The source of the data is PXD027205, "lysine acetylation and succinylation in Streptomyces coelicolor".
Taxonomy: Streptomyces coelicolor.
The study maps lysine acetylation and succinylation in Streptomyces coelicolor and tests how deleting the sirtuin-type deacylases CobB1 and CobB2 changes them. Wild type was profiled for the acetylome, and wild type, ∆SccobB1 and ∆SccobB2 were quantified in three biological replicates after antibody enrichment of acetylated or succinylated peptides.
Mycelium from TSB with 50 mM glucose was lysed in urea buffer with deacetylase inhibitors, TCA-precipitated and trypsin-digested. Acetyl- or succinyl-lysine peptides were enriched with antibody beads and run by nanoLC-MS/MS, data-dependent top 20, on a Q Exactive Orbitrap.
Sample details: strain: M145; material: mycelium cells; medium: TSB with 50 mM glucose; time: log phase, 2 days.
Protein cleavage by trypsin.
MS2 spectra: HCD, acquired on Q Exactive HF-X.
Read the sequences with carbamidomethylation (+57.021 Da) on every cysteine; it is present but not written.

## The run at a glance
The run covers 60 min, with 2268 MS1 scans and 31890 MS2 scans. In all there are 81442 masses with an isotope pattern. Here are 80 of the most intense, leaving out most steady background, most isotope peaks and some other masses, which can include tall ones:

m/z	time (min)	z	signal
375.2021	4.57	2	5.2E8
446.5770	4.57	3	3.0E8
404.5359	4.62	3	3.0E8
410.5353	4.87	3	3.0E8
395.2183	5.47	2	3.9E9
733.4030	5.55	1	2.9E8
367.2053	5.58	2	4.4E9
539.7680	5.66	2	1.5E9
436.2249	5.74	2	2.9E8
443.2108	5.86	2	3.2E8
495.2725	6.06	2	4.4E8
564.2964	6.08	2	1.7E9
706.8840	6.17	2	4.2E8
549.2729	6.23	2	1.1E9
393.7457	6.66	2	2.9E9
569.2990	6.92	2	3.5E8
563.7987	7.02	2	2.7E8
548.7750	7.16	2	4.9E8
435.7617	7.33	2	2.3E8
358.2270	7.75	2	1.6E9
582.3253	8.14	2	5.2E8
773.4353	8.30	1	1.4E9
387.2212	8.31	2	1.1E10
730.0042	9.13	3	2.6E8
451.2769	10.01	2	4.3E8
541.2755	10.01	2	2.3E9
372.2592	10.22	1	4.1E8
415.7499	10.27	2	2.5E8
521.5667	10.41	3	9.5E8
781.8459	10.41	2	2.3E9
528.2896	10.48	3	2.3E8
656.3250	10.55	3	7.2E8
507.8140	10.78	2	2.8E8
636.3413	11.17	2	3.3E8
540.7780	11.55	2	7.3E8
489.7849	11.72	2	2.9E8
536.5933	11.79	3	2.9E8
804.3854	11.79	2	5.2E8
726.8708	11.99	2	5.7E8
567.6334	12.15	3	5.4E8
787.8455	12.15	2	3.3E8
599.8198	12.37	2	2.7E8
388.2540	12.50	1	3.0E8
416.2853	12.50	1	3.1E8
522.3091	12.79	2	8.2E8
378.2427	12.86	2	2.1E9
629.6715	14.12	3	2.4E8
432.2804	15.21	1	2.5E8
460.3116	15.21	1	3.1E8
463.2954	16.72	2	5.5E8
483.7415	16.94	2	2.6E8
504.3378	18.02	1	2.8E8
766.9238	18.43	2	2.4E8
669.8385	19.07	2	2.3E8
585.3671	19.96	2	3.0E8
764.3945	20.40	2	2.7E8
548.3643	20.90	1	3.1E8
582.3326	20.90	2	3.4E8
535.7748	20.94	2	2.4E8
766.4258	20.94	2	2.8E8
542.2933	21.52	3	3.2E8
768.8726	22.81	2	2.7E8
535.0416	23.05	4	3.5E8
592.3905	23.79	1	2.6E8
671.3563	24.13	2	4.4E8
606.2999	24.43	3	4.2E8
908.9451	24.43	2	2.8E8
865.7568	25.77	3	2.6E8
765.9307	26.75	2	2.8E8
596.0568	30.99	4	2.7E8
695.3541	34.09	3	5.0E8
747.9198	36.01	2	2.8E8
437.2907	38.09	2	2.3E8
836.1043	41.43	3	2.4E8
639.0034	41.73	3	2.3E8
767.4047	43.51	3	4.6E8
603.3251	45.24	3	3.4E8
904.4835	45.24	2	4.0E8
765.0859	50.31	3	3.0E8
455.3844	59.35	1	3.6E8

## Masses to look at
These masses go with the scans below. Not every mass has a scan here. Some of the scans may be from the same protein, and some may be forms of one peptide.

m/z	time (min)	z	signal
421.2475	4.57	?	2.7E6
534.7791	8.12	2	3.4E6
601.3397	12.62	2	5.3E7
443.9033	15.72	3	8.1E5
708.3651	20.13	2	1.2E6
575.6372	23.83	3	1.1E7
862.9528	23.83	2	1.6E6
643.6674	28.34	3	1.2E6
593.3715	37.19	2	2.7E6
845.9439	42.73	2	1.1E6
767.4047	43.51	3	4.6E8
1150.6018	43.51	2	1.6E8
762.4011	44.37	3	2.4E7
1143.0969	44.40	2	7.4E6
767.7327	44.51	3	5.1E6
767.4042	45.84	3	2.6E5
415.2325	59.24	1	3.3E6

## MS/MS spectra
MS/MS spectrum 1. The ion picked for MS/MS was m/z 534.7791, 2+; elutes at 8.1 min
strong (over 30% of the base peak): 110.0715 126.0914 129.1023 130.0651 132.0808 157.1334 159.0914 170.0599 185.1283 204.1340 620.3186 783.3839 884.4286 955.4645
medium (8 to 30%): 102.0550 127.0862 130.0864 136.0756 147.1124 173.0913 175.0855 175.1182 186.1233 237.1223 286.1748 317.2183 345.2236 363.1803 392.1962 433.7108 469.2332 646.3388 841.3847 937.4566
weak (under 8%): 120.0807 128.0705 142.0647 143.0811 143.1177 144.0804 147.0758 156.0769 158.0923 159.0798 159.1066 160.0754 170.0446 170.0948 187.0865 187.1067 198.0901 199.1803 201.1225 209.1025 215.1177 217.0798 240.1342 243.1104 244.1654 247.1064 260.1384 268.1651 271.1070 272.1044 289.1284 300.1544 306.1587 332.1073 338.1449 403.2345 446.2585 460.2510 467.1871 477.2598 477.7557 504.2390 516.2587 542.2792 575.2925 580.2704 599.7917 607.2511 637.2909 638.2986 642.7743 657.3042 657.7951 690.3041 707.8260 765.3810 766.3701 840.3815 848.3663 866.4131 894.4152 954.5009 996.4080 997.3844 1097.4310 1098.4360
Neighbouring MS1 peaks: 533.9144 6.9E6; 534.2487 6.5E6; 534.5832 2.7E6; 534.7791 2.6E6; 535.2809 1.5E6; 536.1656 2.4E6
Fragment assignments: {"immonium K(ac)-NH3": 126.09, "immonium Y": 136.08, "immonium K(ac)": 143.12, "a2+": 157.13, "y1-NH3+": 158.09, "y1+": 175.12, "b2+": 185.13, "b3-H2O+": 268.17, "b3+": 286.17, "y2+": 306.16, "y3+": 363.18, "y6++": 392.20, "y7-H2O++": 433.71, "y8-H2O++": 469.23, "y4-NH3+": 516.26, "y5+": 620.32, "y6+": 783.38, "y7-H2O+": 866.41, "y7+": 884.43, "y8-H2O+": 937.46, "y8+": 955.46}
Top candidate: IATYSK[Acetyl]GMR
Estimated probability: 0.98
Alternatives: none
From: ABC transporter ATP-binding protein (SCO3958, Q9ZBX4)

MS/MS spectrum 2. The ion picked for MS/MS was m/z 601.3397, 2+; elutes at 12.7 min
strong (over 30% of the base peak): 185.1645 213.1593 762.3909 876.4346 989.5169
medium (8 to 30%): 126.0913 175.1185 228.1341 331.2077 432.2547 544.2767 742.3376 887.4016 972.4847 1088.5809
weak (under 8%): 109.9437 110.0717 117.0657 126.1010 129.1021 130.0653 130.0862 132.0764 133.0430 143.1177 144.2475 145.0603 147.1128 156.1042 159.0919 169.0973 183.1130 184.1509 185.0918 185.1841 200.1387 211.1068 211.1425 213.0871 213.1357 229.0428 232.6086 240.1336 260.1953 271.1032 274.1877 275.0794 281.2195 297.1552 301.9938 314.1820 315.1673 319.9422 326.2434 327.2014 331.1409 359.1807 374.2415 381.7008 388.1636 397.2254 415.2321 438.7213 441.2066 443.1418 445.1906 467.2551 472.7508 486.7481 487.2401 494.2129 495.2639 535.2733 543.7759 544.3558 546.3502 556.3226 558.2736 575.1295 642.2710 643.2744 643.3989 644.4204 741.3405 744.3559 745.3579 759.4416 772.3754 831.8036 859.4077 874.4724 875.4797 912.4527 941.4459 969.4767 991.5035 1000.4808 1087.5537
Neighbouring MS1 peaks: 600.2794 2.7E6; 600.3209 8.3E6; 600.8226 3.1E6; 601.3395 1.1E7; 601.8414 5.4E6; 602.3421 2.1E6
Fragment assignments: {"immonium K(ac)-NH3": 126.09, "immonium C(cam)": 133.04, "immonium K(ac)": 143.12, "y1+": 175.12, "a2+": 185.16, "internal LN-CO": 200.14, "b2+": 213.16, "internal LN": 228.13, "y2+": 274.19, "internal NC": 275.08, "y3-NH3+": 314.18, "b3+": 326.24, "internal VLN": 327.20, "internal CK[Acetyl]": 331.14, "y3+": 331.21, "y6++": 381.70, "internal LNC": 388.16, "y4-NH3+": 415.23, "y4+": 432.25, "y7++": 438.72, "y8-NH3++": 486.75, "y8++": 495.26, "y6-NH3+": 745.36, "y6+": 762.39, "y7-NH3+": 859.41, "y7+": 876.43, "y8-NH3+": 972.48, "y8+": 989.52, "y9+": 1088.58}
Top candidate: IVLNCK[Acetyl]TGVR
Estimated probability: 0.98
Alternatives: none
From: Probable adenylyltransferase/sulfurtransferase MoeZ (SCO5178, Q9FCL0)

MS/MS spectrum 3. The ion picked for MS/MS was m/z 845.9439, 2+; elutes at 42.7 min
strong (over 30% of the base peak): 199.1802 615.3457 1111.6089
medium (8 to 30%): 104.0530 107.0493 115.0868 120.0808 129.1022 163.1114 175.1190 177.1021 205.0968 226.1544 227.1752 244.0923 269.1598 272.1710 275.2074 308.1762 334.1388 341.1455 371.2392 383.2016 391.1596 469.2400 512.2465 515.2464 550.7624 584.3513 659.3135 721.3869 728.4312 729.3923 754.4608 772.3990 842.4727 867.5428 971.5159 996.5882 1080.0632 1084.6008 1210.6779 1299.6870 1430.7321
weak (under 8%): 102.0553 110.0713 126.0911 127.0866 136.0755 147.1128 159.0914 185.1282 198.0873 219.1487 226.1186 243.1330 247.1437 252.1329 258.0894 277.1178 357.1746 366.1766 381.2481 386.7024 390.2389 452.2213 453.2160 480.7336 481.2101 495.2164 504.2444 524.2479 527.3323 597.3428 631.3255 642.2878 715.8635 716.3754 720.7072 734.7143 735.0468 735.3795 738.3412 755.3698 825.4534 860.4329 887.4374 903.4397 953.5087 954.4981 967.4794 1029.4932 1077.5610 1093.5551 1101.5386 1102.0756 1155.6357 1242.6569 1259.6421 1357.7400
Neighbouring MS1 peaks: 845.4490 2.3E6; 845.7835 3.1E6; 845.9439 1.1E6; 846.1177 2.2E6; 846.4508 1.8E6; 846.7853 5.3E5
Fragment assignments: {"immonium E": 102.06, "immonium M": 104.05, "immonium F": 120.08, "y1-H2O+": 129.10, "y1+": 147.11, "y2+": 275.21, "internal PQD": 341.15, "internal LEN": 357.17, "y3+": 390.24, "internal PQDK": 469.24, "y5+": 615.35, "y13++": 715.86, "y6+": 728.43, "y7-NH3+": 825.45, "y7+": 842.47, "y8-H2O+": 953.51, "y8-NH3+": 954.50, "y8+": 971.52, "y9+": 1084.60, "y10+": 1155.64, "y11+": 1242.66, "y12+": 1299.69, "y13+": 1430.73}
Top candidate: FLMGSALENLPQDKK
Estimated probability: 0.99
Alternatives: none
From: Probable adenylyltransferase/sulfurtransferase MoeZ (SCO5178, Q9FCL0)

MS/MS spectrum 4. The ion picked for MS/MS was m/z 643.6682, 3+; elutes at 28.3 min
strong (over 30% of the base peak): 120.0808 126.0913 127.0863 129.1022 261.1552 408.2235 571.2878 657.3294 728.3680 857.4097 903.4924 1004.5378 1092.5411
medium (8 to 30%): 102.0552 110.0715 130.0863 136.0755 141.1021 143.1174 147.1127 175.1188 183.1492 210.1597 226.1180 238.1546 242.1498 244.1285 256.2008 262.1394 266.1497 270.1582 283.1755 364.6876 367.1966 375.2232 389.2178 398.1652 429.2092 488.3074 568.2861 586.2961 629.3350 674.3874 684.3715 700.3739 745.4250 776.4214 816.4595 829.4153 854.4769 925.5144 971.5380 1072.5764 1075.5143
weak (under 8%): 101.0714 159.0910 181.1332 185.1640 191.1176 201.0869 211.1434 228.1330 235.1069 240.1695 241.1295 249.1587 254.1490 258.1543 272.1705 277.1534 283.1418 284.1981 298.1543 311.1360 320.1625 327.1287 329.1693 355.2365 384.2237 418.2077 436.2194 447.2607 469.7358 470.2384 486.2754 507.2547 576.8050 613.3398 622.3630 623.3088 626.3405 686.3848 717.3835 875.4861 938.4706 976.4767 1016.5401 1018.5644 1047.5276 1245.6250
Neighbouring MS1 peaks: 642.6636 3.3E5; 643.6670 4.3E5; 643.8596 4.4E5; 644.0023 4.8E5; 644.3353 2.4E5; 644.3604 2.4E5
Fragment assignments: {"immonium E": 102.06, "immonium F": 120.08, "immonium K(ac)-NH3": 126.09, "y1-H2O+": 129.10, "y1-NH3+": 130.09, "immonium Y": 136.08, "immonium K(ac)": 143.12, "y1+": 147.11, "b2-NH3+": 241.13, "y2-NH3+": 244.13, "b2+": 258.15, "y2+": 261.16, "b7-H2O++": 320.16, "b7++": 329.17, "internal AK[Acetyl]I": 355.24, "b8++": 364.69, "internal FAK[Acetyl]": 389.22, "y3+": 408.22, "b9++": 429.21, "internal K[Acetyl]IY": 447.26, "b6-H2O+": 568.29, "y4+": 571.29, "b6+": 586.30, "b12++": 623.31, "a7+": 629.34, "b7+": 657.33, "y5+": 684.37, "a8+": 700.37, "b8+": 728.37, "a9+": 829.42, "y6+": 854.48, "b9+": 857.41, "y7+": 925.51, "a11+": 1047.53, "y8+": 1072.58, "b11+": 1075.51, "b12+": 1245.63}
Top candidate: TRPSGSAAEFAK[Acetyl]IYFNK
Estimated probability: 0.99
Alternatives: none
From: Metallo-beta-lactamase domain-containing protein (SCO6776, Q9X7X1)

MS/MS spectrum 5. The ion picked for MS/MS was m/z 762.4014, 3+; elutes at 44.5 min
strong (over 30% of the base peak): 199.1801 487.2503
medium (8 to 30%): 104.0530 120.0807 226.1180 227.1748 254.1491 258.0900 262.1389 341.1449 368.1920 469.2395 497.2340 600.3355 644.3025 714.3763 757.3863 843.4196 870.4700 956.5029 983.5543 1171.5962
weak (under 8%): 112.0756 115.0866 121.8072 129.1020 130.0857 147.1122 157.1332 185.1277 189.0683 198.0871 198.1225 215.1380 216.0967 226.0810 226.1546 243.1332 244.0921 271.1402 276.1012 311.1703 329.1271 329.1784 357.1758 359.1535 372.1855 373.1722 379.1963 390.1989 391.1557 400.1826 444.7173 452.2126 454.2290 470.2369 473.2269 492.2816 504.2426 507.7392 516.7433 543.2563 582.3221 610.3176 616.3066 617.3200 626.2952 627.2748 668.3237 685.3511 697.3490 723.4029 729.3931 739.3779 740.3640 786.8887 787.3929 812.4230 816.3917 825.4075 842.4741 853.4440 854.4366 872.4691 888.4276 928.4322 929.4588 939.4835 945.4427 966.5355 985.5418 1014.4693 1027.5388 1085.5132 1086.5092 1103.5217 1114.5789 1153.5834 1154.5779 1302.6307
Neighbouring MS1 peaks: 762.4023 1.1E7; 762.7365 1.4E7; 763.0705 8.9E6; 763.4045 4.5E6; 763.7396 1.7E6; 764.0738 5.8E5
Fragment assignments: {"immonium M": 104.05, "immonium F": 120.08, "y1-H2O+": 129.10, "y1-NH3+": 130.09, "y1+": 147.11, "internal AL-CO": 157.13, "internal AL": 185.13, "internal MG": 189.07, "internal GSA-H2O": 198.09, "internal PQ-CO": 198.12, "a2+": 199.18, "internal LE-CO": 215.14, "internal GSA": 216.10, "internal NE-H2O": 226.08, "internal PQ": 226.12, "internal PK[Formyl]-CO": 226.15, "b2+": 227.17, "internal LE": 243.13, "internal NE": 244.09, "internal PK[Formyl]": 254.15, "internal MGS-H2O": 258.09, "y2+": 262.14, "internal K[Formyl]N": 271.14, "internal MGS": 276.10, "internal GSAL": 329.18, "internal PQD": 341.14, "internal LEN": 357.18, "internal PK[Formyl]N": 368.19, "y3-H2O+": 372.19, "y3-NH3+": 373.17, "y3+": 390.20, "internal K[Formyl]NE": 400.18, "internal ENLP": 454.23, "y4-H2O+": 469.24, "y8-NH3++": 470.24, "y4+": 487.25, "b8++": 492.28, "internal PK[Formyl]NE": 497.23, "internal NEFL": 504.24, "y5-H2O+": 582.32, "y5+": 600.34, "internal PK[Formyl]NEF": 644.30, "y6-NH3+": 697.35, "y6+": 714.38, "b6+": 723.40, "internal PK[Formyl]NEFL": 757.39, "y7-H2O+": 825.41, "a7+": 842.47, "y7+": 843.42, "b7-NH3+": 853.44, "b7+": 870.47, "y8-NH3+": 939.48, "y8+": 956.50, "b8-NH3+": 966.54, "b8+": 983.55, "y9+": 1027.54, "y11-H2O+": 1153.58, "y11-H2O+ 13C": 1154.58, "y12+": 1302.63}
Top candidate: LIPK[Formyl]NEFLMGSALENLPQDK
Estimated probability: 0.90
Alternatives: none
From: Probable adenylyltransferase/sulfurtransferase MoeZ (SCO5178, Q9FCL0)

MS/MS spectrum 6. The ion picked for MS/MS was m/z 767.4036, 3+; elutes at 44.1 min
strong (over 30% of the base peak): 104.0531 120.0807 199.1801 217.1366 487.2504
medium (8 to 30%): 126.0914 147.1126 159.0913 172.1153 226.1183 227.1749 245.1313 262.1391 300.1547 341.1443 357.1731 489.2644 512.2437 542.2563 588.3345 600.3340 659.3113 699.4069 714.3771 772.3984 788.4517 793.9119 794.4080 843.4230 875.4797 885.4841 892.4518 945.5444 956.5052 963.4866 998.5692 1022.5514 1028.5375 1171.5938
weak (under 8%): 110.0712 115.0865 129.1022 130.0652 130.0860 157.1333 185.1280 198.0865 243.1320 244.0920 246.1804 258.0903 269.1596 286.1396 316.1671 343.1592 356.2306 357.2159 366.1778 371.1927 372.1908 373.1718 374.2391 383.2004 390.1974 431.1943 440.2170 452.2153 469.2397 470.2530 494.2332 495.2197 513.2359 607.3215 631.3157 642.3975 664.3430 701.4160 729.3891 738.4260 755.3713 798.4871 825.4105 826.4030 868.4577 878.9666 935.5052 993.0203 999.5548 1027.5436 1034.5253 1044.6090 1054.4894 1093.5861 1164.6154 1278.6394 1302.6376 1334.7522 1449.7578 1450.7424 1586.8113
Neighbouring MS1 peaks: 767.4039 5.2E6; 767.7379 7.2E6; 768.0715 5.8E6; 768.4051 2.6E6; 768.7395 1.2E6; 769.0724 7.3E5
Relative to scan 5, the neutral mass is about 15.01 Da heavier. Recurring here: that scan's y3+, y4+, y5+, y6+, y7+, y8+, y9+ and y12+. Moved by the same mass: scan 5's b7+ to 885.48, b8+ to 998.57.
Fragment assignments: {"immonium M": 104.05, "immonium F": 120.08, "y1-H2O+": 129.10, "y1-NH3+": 130.09, "y1+": 147.11, "a2+": 199.18, "b2+": 227.17, "y2+": 262.14, "internal PQD": 341.14, "y3-H2O+": 372.19, "y3-NH3+": 373.17, "internal PK[Carbamyl]N": 383.20, "y3+": 390.20, "y4-H2O+": 469.24, "y4+": 487.25, "internal PK[Carbamyl]NE": 512.24, "y5+": 600.33, "internal PK[Carbamyl]NEF": 659.31, "b12-NH3++": 664.34, "y6+": 714.38, "b13++": 729.39, "internal PK[Carbamyl]NEFL": 772.40, "b14++": 793.91, "b14++ 13C": 794.41, "y7-H2O+": 825.41, "y7-NH3+": 826.40, "y7+": 843.42, "b7-NH3+": 868.46, "b7+": 885.48, "y8+": 956.51, "b8+": 998.57, "y9+": 1027.54, "y11+": 1171.59, "y12+": 1302.64, "b14+": 1586.81}
Top candidate: LIPK[Carbamyl]NEFLMGSALENLPQDK
Estimated probability: 0.85
Alternatives: none
From: Probable adenylyltransferase/sulfurtransferase MoeZ (SCO5178, Q9FCL0)

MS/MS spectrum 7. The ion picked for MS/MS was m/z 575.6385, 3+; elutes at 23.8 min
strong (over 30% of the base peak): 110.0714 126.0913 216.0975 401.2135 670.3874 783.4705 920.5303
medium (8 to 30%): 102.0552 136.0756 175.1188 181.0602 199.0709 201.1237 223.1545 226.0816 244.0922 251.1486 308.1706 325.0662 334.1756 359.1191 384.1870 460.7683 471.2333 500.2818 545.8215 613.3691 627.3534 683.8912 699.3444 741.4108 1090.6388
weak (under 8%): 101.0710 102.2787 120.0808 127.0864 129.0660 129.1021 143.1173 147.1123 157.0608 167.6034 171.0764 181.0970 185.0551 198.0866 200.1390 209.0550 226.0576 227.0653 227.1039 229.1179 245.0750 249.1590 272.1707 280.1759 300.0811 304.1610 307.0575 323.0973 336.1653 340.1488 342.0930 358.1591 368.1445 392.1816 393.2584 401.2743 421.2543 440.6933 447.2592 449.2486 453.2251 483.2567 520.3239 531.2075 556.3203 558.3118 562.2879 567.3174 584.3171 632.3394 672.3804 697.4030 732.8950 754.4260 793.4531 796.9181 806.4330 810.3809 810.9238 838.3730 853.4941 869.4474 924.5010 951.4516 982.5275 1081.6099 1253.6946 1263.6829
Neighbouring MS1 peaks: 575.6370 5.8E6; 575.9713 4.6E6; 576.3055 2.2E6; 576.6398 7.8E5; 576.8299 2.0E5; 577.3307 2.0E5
Fragment assignments: {"immonium E": 102.06, "immonium H": 110.07, "immonium K(ac)-NH3": 126.09, "immonium Y": 136.08, "immonium K(ac)": 143.12, "y1+": 175.12, "internal DI-CO": 201.12, "a2+": 216.10, "internal HI-CO": 223.15, "b2-H2O+": 226.08, "b2-NH3+": 227.07, "internal PE": 227.10, "internal DI": 229.12, "b2+": 244.09, "internal ED": 245.08, "internal HI": 251.15, "internal K[Acetyl]H-CO": 280.18, "y2+": 304.16, "internal K[Acetyl]H": 308.17, "internal YK[Acetyl]": 334.18, "internal EDI-H2O": 340.15, "b3-NH3+": 342.09, "internal EDI": 358.16, "b3+": 359.12, "y3-NH3+": 384.19, "internal DIY": 392.18, "y3+": 401.21, "internal K[Acetyl]HI": 421.25, "internal IYK[Acetyl]": 447.26, "y8++": 460.77, "internal YK[Acetyl]H": 471.23, "y4-NH3+": 483.26, "y4+": 500.28, "y9++": 545.82, "internal DIYK[Acetyl]": 562.29, "internal IYK[Acetyl]H": 584.32, "y5+": 613.37, "y10++": 627.35, "y6+": 670.39, "y11++": 683.89, "y12-NH3++": 732.90, "y12++": 741.41, "y7+": 783.47, "y13-H2O++": 796.92, "y8+": 920.53, "y9+": 1090.64, "y10+": 1253.69}
Top candidate: NEDIYK[Acetyl]HIGIVPER
Estimated probability: 0.99
Alternatives: none
From: ABC transporter ATP-binding protein (SCO3958, Q9ZBX4)

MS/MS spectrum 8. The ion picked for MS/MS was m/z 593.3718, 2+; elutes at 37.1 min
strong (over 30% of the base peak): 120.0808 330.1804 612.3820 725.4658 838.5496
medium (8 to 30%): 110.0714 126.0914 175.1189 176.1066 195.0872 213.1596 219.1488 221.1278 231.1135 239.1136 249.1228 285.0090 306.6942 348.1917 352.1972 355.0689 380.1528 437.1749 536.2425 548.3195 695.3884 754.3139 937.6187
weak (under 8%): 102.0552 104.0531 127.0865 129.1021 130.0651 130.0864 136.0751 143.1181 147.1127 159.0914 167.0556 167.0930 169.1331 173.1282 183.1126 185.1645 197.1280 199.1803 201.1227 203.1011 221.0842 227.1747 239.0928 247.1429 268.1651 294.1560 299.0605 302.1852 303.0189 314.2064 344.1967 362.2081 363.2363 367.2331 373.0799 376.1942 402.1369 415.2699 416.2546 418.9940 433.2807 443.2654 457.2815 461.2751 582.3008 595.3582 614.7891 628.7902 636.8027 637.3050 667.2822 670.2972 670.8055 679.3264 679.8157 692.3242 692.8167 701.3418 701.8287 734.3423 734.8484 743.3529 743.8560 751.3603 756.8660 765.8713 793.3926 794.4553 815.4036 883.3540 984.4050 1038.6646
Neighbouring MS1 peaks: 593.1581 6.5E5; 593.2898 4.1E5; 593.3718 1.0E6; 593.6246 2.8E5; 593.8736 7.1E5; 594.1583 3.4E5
Fragment assignments: {"immonium F": 120.08, "immonium K(ac)-NH3": 126.09, "immonium K(ac)": 143.12, "internal TV-CO": 173.13, "y1+": 175.12, "internal TV-H2O": 183.11, "internal VL-CO": 185.16, "internal LL-CO": 199.18, "internal TV": 201.12, "internal VL": 213.16, "a2+": 221.13, "internal LL": 227.17, "b2-H2O+": 231.11, "b2+": 249.12, "internal PK[Acetyl]": 268.17, "y5++": 306.69, "internal TVL": 314.21, "b3-H2O+": 330.18, "b3+": 348.19, "y6++": 363.24, "internal PK[Acetyl]V": 367.23, "a4+": 433.28, "b4-H2O+": 443.27, "b4+": 461.28, "y5-NH3+": 595.36, "y5+": 612.38, "y6+": 725.47, "y7+": 838.55, "y8+": 937.62, "y9+": 1038.66}
Top candidate: FTVLLPK[Acetyl]VAR
Estimated probability: 0.99
Alternatives: none
From: ABC transporter ATP-binding protein (SCO3958, Q9ZBX4)

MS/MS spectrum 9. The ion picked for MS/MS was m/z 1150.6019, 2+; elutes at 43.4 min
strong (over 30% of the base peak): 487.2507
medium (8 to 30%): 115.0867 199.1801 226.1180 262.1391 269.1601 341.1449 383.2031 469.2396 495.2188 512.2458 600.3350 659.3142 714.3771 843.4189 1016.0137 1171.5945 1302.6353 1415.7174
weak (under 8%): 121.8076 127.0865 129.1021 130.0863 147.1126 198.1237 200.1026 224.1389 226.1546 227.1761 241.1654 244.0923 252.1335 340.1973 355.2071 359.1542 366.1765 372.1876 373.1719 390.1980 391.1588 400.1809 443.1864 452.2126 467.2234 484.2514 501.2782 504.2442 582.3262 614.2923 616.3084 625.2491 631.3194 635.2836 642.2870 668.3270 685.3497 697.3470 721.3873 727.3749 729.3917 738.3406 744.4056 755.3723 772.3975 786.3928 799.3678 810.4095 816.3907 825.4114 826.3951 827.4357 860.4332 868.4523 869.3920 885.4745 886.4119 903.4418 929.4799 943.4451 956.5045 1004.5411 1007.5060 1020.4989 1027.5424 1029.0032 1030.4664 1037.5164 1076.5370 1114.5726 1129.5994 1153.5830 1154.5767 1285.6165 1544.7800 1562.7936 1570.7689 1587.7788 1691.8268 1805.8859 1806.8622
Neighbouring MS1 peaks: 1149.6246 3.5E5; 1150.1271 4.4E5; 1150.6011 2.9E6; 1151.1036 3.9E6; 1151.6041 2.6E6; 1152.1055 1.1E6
Same neutral mass as scan 6, in a different charge state. Shared peaks include that scan's y4+, y5+, y6+, y7+, y8+, y9+, y11+ and y12+.
Fragment assignments: {"y1-H2O+": 129.10, "y1-NH3+": 130.09, "y1+": 147.11, "internal PQ-CO": 198.12, "a2+": 199.18, "internal PQ": 226.12, "b2+": 227.18, "internal PK[Carbamyl]-CO": 241.17, "internal NE": 244.09, "y2+": 262.14, "internal PK[Carbamyl]": 269.16, "internal PQD": 341.14, "y3-H2O+": 372.19, "y3-NH3+": 373.17, "internal PK[Carbamyl]N": 383.20, "y3+": 390.20, "internal NEF": 391.16, "y4-H2O+": 469.24, "y4+": 487.25, "internal NEFL": 504.24, "internal PK[Carbamyl]NE": 512.25, "y5-H2O+": 582.33, "y5+": 600.34, "internal PK[Carbamyl]NEF": 659.31, "y6-NH3+": 697.35, "y6+": 714.38, "b6-NH3+": 721.39, "b13++": 729.39, "internal PK[Carbamyl]NEFL": 772.40, "y7-H2O+": 825.41, "y7-NH3+": 826.40, "y7+": 843.42, "b7-NH3+": 868.45, "b7+": 885.47, "y16++": 903.44, "y8+": 956.50, "y9+": 1027.54, "y18-NH3++": 1029.00, "y18++": 1037.52, "y10+": 1114.57, "b9+": 1129.60, "y11-H2O+": 1153.58, "y11-NH3+": 1154.58, "y11+": 1171.59, "y12-NH3+": 1285.62, "y12+": 1302.64, "y13+": 1415.72, "y14-H2O+": 1544.78, "y14+": 1562.79, "y15+": 1691.83, "y16+": 1805.89}
Top candidate: LIPK[Carbamyl]NEFLMGSALENLPQDK
Estimated probability: 0.90
Alternatives: none
From: Probable adenylyltransferase/sulfurtransferase MoeZ (SCO5178, Q9FCL0)

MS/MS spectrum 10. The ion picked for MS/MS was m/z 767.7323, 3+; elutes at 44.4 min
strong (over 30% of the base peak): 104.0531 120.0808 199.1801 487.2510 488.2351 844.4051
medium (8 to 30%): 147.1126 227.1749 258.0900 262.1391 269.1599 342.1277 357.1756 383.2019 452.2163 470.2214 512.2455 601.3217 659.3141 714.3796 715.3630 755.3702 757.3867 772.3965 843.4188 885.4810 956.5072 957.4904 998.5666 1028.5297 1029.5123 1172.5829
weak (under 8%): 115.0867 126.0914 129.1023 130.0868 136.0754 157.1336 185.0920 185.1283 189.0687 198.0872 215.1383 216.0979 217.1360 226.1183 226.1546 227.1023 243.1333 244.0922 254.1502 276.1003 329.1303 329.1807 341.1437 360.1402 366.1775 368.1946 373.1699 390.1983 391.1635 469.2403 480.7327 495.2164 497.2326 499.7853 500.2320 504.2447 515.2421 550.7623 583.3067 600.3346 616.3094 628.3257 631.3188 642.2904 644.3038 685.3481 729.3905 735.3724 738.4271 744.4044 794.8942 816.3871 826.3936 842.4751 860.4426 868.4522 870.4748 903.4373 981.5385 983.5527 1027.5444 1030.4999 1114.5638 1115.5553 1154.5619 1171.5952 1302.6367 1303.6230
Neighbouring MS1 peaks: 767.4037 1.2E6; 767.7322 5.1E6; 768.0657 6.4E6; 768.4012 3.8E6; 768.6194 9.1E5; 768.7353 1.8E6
Compared with scan 5, this peptide measures about 15.99 Da heavier. Shared peaks include scan 5's y2+, y3+, y4+, y5+, y6+, y7+, y8+ and y9+.
Fragment assignments: {"immonium M": 104.05, "immonium F": 120.08, "y1-H2O+": 129.10, "y1-NH3+": 130.09, "y1+": 147.11, "internal GSA-H2O": 198.09, "a2+": 199.18, "internal GSA": 216.10, "b2+": 227.17, "y2+": 262.14, "internal GSAL": 329.18, "internal PQD": 341.14, "internal LEN": 357.18, "internal PK[Formyl]N": 368.19, "y3-NH3+": 373.17, "y3+": 390.20, "internal NEF": 391.16, "y4-H2O+": 469.24, "y4-NH3+": 470.22, "y4+": 487.25, "internal PK[Formyl]NE": 497.23, "internal NEFL": 504.24, "y5-NH3+": 583.31, "y5+": 600.33, "internal PK[Formyl]NEF": 644.30, "y6+": 714.38, "internal PK[Formyl]NEFL": 757.39, "y7-NH3+": 826.39, "a7+": 842.48, "y7+": 843.42, "b7+": 870.47, "y8+": 956.51, "b8+": 983.55, "y9+": 1027.54, "y10+": 1114.56, "y11-NH3+": 1154.56, "y11+": 1171.60}
Top candidate: LIPK[Formyl]NEFLM[Oxidation]GSALENLPQDK
Estimated probability: 0.90
Alternatives: none
From: Probable adenylyltransferase/sulfurtransferase MoeZ (SCO5178, Q9FCL0)

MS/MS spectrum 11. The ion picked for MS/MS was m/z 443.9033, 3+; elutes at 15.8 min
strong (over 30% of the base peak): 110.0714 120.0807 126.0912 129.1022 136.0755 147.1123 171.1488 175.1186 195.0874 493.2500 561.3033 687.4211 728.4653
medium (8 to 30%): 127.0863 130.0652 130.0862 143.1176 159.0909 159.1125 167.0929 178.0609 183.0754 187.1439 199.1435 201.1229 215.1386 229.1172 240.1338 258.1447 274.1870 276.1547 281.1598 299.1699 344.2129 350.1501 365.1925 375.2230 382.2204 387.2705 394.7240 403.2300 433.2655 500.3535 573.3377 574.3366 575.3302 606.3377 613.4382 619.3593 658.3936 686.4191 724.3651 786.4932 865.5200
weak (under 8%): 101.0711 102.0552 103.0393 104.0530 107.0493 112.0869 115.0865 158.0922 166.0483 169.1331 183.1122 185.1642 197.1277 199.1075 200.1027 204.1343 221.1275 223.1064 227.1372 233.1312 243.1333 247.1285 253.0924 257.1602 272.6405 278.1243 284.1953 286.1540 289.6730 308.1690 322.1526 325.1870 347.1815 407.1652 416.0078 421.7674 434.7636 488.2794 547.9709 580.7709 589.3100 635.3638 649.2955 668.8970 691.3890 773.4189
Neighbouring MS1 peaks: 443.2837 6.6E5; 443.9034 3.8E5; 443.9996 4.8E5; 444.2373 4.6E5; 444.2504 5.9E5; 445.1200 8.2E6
Fragment assignments: {"immonium Q": 101.07, "immonium E": 102.06, "immonium H": 110.07, "immonium K(ac)-NH3": 126.09, "y1-H2O+": 129.10, "y1-NH3+": 130.09, "immonium Y": 136.08, "immonium K(ac)": 143.12, "y1+": 147.11, "immonium W": 159.09, "a2+": 167.09, "b2+": 195.09, "b4++": 247.13, "y2-H2O+": 258.14, "y4-NH3++": 272.64, "y2+": 276.15, "b3-H2O+": 347.18, "b3+": 365.19, "y3+": 375.22, "b4+": 493.25, "y4+": 561.30, "b5-NH3+": 589.31, "b5+": 606.34, "y5+": 724.37}
Top candidate: GHK[Acetyl]QLYWVEK
Estimated probability: 0.99
Alternatives: none
From: SPOR domain-containing protein (SCO5101, Q93IY4)

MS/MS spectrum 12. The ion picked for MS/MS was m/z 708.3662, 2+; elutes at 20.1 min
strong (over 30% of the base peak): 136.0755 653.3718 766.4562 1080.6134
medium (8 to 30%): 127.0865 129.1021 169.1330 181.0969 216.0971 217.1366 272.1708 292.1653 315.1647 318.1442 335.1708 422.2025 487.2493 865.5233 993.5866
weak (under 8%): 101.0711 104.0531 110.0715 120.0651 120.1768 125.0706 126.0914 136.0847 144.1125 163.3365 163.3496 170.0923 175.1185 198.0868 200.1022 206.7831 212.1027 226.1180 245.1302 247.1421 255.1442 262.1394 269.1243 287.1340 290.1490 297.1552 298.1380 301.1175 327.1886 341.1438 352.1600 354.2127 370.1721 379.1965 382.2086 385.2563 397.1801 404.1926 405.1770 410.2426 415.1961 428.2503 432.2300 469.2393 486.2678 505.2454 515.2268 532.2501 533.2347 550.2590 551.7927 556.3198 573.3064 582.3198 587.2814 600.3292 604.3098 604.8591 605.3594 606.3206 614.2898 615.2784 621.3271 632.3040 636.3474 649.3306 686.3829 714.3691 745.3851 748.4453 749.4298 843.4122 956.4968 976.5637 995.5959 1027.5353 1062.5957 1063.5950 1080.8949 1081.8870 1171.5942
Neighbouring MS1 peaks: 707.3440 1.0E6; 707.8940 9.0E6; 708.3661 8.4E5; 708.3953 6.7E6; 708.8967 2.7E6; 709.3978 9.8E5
Compared with scan 5, the neutral mass is about 869.46 Da lighter. The peaks in common include scan 5's y2+, y4+, y5+, y6+, y7+, y8+ and y9+.
Fragment assignments: {"immonium Q": 101.07, "immonium M": 104.05, "y1-H2O+": 129.10, "a2+": 217.14, "b2+": 245.13, "y2+": 262.14, "y4-H2O+": 469.24, "y4+": 487.25, "b6+": 573.31, "y5-H2O+": 582.32, "y5+": 600.33, "y6+": 714.37, "y7+": 843.41, "y8+": 956.50, "y9+": 1027.54, "y11+": 1171.59}
Top candidate: LMGSALENLPQDK
Estimated probability: 0.85
Alternatives: none
From: Probable adenylyltransferase/sulfurtransferase MoeZ (SCO5178, Q9FCL0)

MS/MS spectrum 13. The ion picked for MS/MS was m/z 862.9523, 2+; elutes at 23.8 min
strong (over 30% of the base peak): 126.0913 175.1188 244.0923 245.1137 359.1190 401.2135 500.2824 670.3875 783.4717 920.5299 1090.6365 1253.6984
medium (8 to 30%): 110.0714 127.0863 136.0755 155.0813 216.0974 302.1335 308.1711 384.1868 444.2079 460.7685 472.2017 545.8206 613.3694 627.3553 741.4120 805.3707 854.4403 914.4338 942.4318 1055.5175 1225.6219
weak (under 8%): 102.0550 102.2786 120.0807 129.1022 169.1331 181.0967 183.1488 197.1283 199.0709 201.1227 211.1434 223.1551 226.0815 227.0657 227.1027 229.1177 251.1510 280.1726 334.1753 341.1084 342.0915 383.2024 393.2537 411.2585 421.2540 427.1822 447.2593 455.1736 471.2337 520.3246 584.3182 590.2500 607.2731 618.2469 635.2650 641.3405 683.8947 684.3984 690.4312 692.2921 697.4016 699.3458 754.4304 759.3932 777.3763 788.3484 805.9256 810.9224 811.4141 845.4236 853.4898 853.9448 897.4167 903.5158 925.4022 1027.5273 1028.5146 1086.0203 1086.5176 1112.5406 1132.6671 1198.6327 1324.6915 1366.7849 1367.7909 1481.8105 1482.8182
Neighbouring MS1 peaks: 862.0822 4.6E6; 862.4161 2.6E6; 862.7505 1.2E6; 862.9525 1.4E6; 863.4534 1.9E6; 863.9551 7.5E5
Same neutral mass as scan 7, at another charge and at about the same time. Shared peaks include scan 7's y8+, y8++, y9+, y9++, y10+, y10++, y11++ and y12++.
Fragment assignments: {"immonium E": 102.06, "immonium H": 110.07, "immonium K(ac)-NH3": 126.09, "immonium Y": 136.08, "internal VP-CO": 169.13, "y1+": 175.12, "internal VP": 197.13, "internal DI-CO": 201.12, "a2+": 216.10, "internal HI-CO": 223.16, "b2-H2O+": 226.08, "b2-NH3+": 227.07, "internal PE": 227.10, "internal DI": 229.12, "b2+": 244.09, "internal HI": 251.15, "internal K[Acetyl]H": 308.17, "internal YK[Acetyl]": 334.18, "b3-H2O+": 341.11, "b3-NH3+": 342.09, "b3+": 359.12, "y3-H2O+": 383.20, "y3-NH3+": 384.19, "y3+": 401.21, "internal K[Acetyl]HI": 421.25, "a4+": 444.21, "internal IYK[Acetyl]": 447.26, "b4-NH3+": 455.17, "y8++": 460.77, "internal YK[Acetyl]H": 471.23, "b4+": 472.20, "y4+": 500.28, "y9++": 545.82, "internal IYK[Acetyl]H": 584.32, "a5+": 607.27, "y5+": 613.37, "y10++": 627.36, "b5+": 635.27, "y6+": 670.39, "y11++": 683.89, "y11++ 13C": 684.40, "y12++": 741.41, "a6+": 777.38, "y7+": 783.47, "b6-NH3+": 788.35, "b6+": 805.37, "y13++": 805.93, "precursor-H2O++": 853.94, "precursor-NH3++": 854.44, "a7+": 914.43, "y8+": 920.53, "b7-NH3+": 925.40, "b7+": 942.43, "b8+": 1055.52, "y9+": 1090.64, "b9+": 1112.54, "b10+": 1225.62, "y10+": 1253.70, "b11+": 1324.69, "y11+": 1366.78, "y11+ 13C": 1367.79, "y12+": 1481.81, "y12+ 13C": 1482.82}
Top candidate: NEDIYK[Acetyl]HIGIVPER
Estimated probability: 0.99
Alternatives: none
From: ABC transporter ATP-binding protein (SCO3958, Q9ZBX4)

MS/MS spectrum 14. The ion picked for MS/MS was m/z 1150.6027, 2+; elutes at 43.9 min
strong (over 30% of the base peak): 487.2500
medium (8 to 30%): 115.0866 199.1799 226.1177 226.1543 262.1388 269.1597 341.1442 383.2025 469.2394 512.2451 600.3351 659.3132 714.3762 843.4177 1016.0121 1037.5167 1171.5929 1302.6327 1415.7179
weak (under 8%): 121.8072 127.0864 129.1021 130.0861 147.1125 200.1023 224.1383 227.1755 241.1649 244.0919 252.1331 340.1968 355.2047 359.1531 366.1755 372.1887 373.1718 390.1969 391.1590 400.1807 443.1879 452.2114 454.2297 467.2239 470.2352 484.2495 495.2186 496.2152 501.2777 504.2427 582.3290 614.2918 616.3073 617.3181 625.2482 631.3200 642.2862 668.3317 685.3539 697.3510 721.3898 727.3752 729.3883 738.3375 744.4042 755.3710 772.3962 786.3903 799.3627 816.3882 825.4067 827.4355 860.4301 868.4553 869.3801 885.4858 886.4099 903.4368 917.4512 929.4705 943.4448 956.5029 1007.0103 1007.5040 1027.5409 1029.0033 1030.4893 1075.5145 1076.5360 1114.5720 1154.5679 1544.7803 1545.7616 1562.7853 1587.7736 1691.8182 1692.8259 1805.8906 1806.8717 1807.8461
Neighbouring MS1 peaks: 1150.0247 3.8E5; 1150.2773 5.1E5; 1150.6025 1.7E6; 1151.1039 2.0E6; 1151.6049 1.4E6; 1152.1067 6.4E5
The same precursor as scan 9. The peaks in common include scan 9's y10+, y11+, y12+, y13+, y14+, y15+, y16++ and y18++.
Fragment assignments: {"y1-H2O+": 129.10, "y1-NH3+": 130.09, "y1+": 147.11, "a2+": 199.18, "internal PQ": 226.12, "b2+": 227.18, "internal PK[Carbamyl]-CO": 241.16, "internal NE": 244.09, "y2+": 262.14, "internal PK[Carbamyl]": 269.16, "internal PQD": 341.14, "y3-H2O+": 372.19, "y3-NH3+": 373.17, "internal PK[Carbamyl]N": 383.20, "y3+": 390.20, "internal NEF": 391.16, "internal ENLP": 454.23, "y4-H2O+": 469.24, "y4+": 487.25, "internal NEFL": 504.24, "internal PK[Carbamyl]NE": 512.25, "y5-H2O+": 582.33, "y5+": 600.34, "internal PK[Carbamyl]NEF": 659.31, "y6-NH3+": 697.35, "y6+": 714.38, "b6-NH3+": 721.39, "b13++": 729.39, "internal PK[Carbamyl]NEFL": 772.40, "y7-H2O+": 825.41, "y7+": 843.42, "b7-NH3+": 868.46, "b7+": 885.49, "y16++": 903.44, "y8+": 956.50, "y9+": 1027.54, "y18-NH3++": 1029.00, "y18++": 1037.52, "y10+": 1114.57, "y11-NH3+": 1154.57, "y11+": 1171.59, "y12+": 1302.63, "y13+": 1415.72, "y14-H2O+": 1544.78, "y14-NH3+": 1545.76, "y14+": 1562.79, "y15+": 1691.82, "y15+ 13C": 1692.83}
Top candidate: LIPK[Carbamyl]NEFLMGSALENLPQDK
Estimated probability: 0.90
Alternatives: none
From: Probable adenylyltransferase/sulfurtransferase MoeZ (SCO5178, Q9FCL0)

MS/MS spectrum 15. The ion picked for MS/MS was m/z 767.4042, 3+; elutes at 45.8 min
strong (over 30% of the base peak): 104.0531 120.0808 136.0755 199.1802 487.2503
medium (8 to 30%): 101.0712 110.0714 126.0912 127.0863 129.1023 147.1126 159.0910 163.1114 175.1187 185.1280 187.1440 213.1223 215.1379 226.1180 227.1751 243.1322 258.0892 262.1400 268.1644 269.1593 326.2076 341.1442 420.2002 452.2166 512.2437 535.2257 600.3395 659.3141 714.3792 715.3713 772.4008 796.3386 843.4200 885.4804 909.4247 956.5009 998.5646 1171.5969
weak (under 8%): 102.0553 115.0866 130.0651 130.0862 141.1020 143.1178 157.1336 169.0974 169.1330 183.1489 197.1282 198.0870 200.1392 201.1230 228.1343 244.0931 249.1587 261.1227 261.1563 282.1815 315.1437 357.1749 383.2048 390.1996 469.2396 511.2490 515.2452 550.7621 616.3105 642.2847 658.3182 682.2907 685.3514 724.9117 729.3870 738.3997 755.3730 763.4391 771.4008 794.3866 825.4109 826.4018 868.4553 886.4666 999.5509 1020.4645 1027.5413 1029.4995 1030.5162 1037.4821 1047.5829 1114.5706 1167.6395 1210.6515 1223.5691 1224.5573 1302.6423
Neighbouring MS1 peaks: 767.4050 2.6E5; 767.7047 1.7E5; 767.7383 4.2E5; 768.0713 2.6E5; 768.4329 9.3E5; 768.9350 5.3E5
Same neutral mass as scan 14, in a different charge state, but 2 min later. Shared peaks include scan 14's y5+, y6+, y7+, y8+, y9+, y10+, y11+ and y12+.
Fragment assignments: {"immonium Q": 101.07, "immonium E": 102.06, "immonium M": 104.05, "immonium F": 120.08, "y1-H2O+": 129.10, "y1-NH3+": 130.09, "y1+": 147.11, "a2+": 199.18, "b2+": 227.18, "y2+": 262.14, "internal PQD": 341.14, "internal LEN": 357.17, "internal PK[Carbamyl]N": 383.20, "y3+": 390.20, "y4-H2O+": 469.24, "y4+": 487.25, "internal PK[Carbamyl]NE": 512.24, "y5+": 600.34, "internal PK[Carbamyl]NEF": 659.31, "y6+": 714.38, "b13++": 729.39, "internal PK[Carbamyl]NEFL": 772.40, "y7-H2O+": 825.41, "y7-NH3+": 826.40, "y7+": 843.42, "b7-NH3+": 868.46, "b7+": 885.48, "y8+": 956.50, "b8+": 998.56, "y9+": 1027.54, "y10+": 1114.57, "y11+": 1171.60, "y12+": 1302.64}
Top candidate: LIPK[Carbamyl]NEFLMGSALENLPQDK
Estimated probability: 0.90
Alternatives: none
From: Probable adenylyltransferase/sulfurtransferase MoeZ (SCO5178, Q9FCL0)

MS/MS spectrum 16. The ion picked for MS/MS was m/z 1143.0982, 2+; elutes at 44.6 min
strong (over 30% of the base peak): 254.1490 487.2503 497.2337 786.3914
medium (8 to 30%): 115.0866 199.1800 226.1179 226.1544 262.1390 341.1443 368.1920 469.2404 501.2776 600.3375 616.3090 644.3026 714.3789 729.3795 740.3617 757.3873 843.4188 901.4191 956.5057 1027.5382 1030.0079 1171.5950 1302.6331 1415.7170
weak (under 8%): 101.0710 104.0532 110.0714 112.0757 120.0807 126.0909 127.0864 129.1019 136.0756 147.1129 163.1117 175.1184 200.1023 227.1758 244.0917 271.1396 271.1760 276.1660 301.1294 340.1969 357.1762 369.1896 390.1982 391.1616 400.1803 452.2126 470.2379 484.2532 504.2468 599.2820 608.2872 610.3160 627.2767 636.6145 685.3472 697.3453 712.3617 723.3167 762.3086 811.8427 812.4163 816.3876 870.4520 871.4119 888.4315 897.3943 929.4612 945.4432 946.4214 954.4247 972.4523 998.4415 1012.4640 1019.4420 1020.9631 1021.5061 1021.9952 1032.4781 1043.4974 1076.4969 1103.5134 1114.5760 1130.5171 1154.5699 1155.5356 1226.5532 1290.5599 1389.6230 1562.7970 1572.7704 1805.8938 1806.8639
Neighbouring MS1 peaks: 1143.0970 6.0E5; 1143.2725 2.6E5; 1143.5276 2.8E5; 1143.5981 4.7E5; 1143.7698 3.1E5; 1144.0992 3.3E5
Same neutral mass as scan 5, in a different charge state and at about the same time. The peaks in common include scan 5's y3+, y4+, y5+, y6+, y7+, y8+, y9+ and y12+.
Fragment assignments: {"immonium Q": 101.07, "immonium M": 104.05, "immonium F": 120.08, "y1-H2O+": 129.10, "y1+": 147.11, "a2+": 199.18, "b2+": 227.18, "y2+": 262.14, "internal PQD": 341.14, "internal LEN": 357.18, "internal PK[Formyl]N": 368.19, "y3+": 390.20, "internal NEF": 391.16, "internal K[Formyl]NE": 400.18, "y4-H2O+": 469.24, "y4+": 487.25, "internal PK[Formyl]NE": 497.23, "internal NEFL": 504.25, "y5+": 600.34, "internal PK[Formyl]NEF": 644.30, "y6-NH3+": 697.35, "y6+": 714.38, "internal PK[Formyl]NEFL": 757.39, "y7+": 843.42, "y8+": 956.51, "y18-NH3++": 1021.51, "y9+": 1027.54, "y18++": 1030.01, "y12+": 1302.63, "y13+": 1415.72, "y14+": 1562.80, "y16+": 1805.89}
Top candidate: LIPK[Formyl]NEFLMGSALENLPQDK
Estimated probability: 0.90
Alternatives: none
From: Probable adenylyltransferase/sulfurtransferase MoeZ (SCO5178, Q9FCL0)

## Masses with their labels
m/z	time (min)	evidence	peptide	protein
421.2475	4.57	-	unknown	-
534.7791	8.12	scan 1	IATYSK[Acetyl]GMR	ABC transporter ATP-binding protein (Q9ZBX4)
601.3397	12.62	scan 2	IVLNCK[Acetyl]TGVR	Probable adenylyltransferase/sulfurtransferase MoeZ (Q9FCL0)
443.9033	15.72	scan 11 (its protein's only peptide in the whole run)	GHK[Acetyl]QLYWVEK	SPOR domain-containing protein (Q93IY4) (rests on one peptide)
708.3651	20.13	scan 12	LMGSALENLPQDK	Probable adenylyltransferase/sulfurtransferase MoeZ (Q9FCL0)
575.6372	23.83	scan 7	NEDIYK[Acetyl]HIGIVPER	ABC transporter ATP-binding protein (Q9ZBX4)
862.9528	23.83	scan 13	NEDIYK[Acetyl]HIGIVPER	ABC transporter ATP-binding protein (Q9ZBX4)
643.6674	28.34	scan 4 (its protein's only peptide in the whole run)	TRPSGSAAEFAK[Acetyl]IYFNK	Metallo-beta-lactamase domain-containing protein (Q9X7X1) (rests on one peptide)
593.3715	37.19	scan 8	FTVLLPK[Acetyl]VAR	ABC transporter ATP-binding protein (Q9ZBX4)
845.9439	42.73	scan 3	FLMGSALENLPQDKK	Probable adenylyltransferase/sulfurtransferase MoeZ (Q9FCL0)
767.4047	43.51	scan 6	LIPK[Carbamyl]NEFLMGSALENLPQDK	Probable adenylyltransferase/sulfurtransferase MoeZ (Q9FCL0)
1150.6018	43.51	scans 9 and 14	LIPK[Carbamyl]NEFLMGSALENLPQDK	Probable adenylyltransferase/sulfurtransferase MoeZ (Q9FCL0)
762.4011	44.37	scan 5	LIPK[Formyl]NEFLMGSALENLPQDK	Probable adenylyltransferase/sulfurtransferase MoeZ (Q9FCL0)
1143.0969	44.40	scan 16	LIPK[Formyl]NEFLMGSALENLPQDK	Probable adenylyltransferase/sulfurtransferase MoeZ (Q9FCL0)
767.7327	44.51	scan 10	LIPK[Formyl]NEFLM[Oxidation]GSALENLPQDK	Probable adenylyltransferase/sulfurtransferase MoeZ (Q9FCL0)
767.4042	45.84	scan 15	LIPK[Carbamyl]NEFLMGSALENLPQDK	Probable adenylyltransferase/sulfurtransferase MoeZ (Q9FCL0)
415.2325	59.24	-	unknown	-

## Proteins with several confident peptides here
- Scans 1, 7, 8 and 13: 3 peptides of ABC transporter ATP-binding protein (SCO3958, Q9ZBX4). These scans cover residues 69-82, 126-134 and 268-277 of its 303 residues.
- Scans 2, 3, 5, 6, 9, 10, 12, 14, 15 and 16: 4 peptides of Probable adenylyltransferase/sulfurtransferase MoeZ (SCO5178, Q9FCL0). These scans cover residues 325-355 of its 392 residues.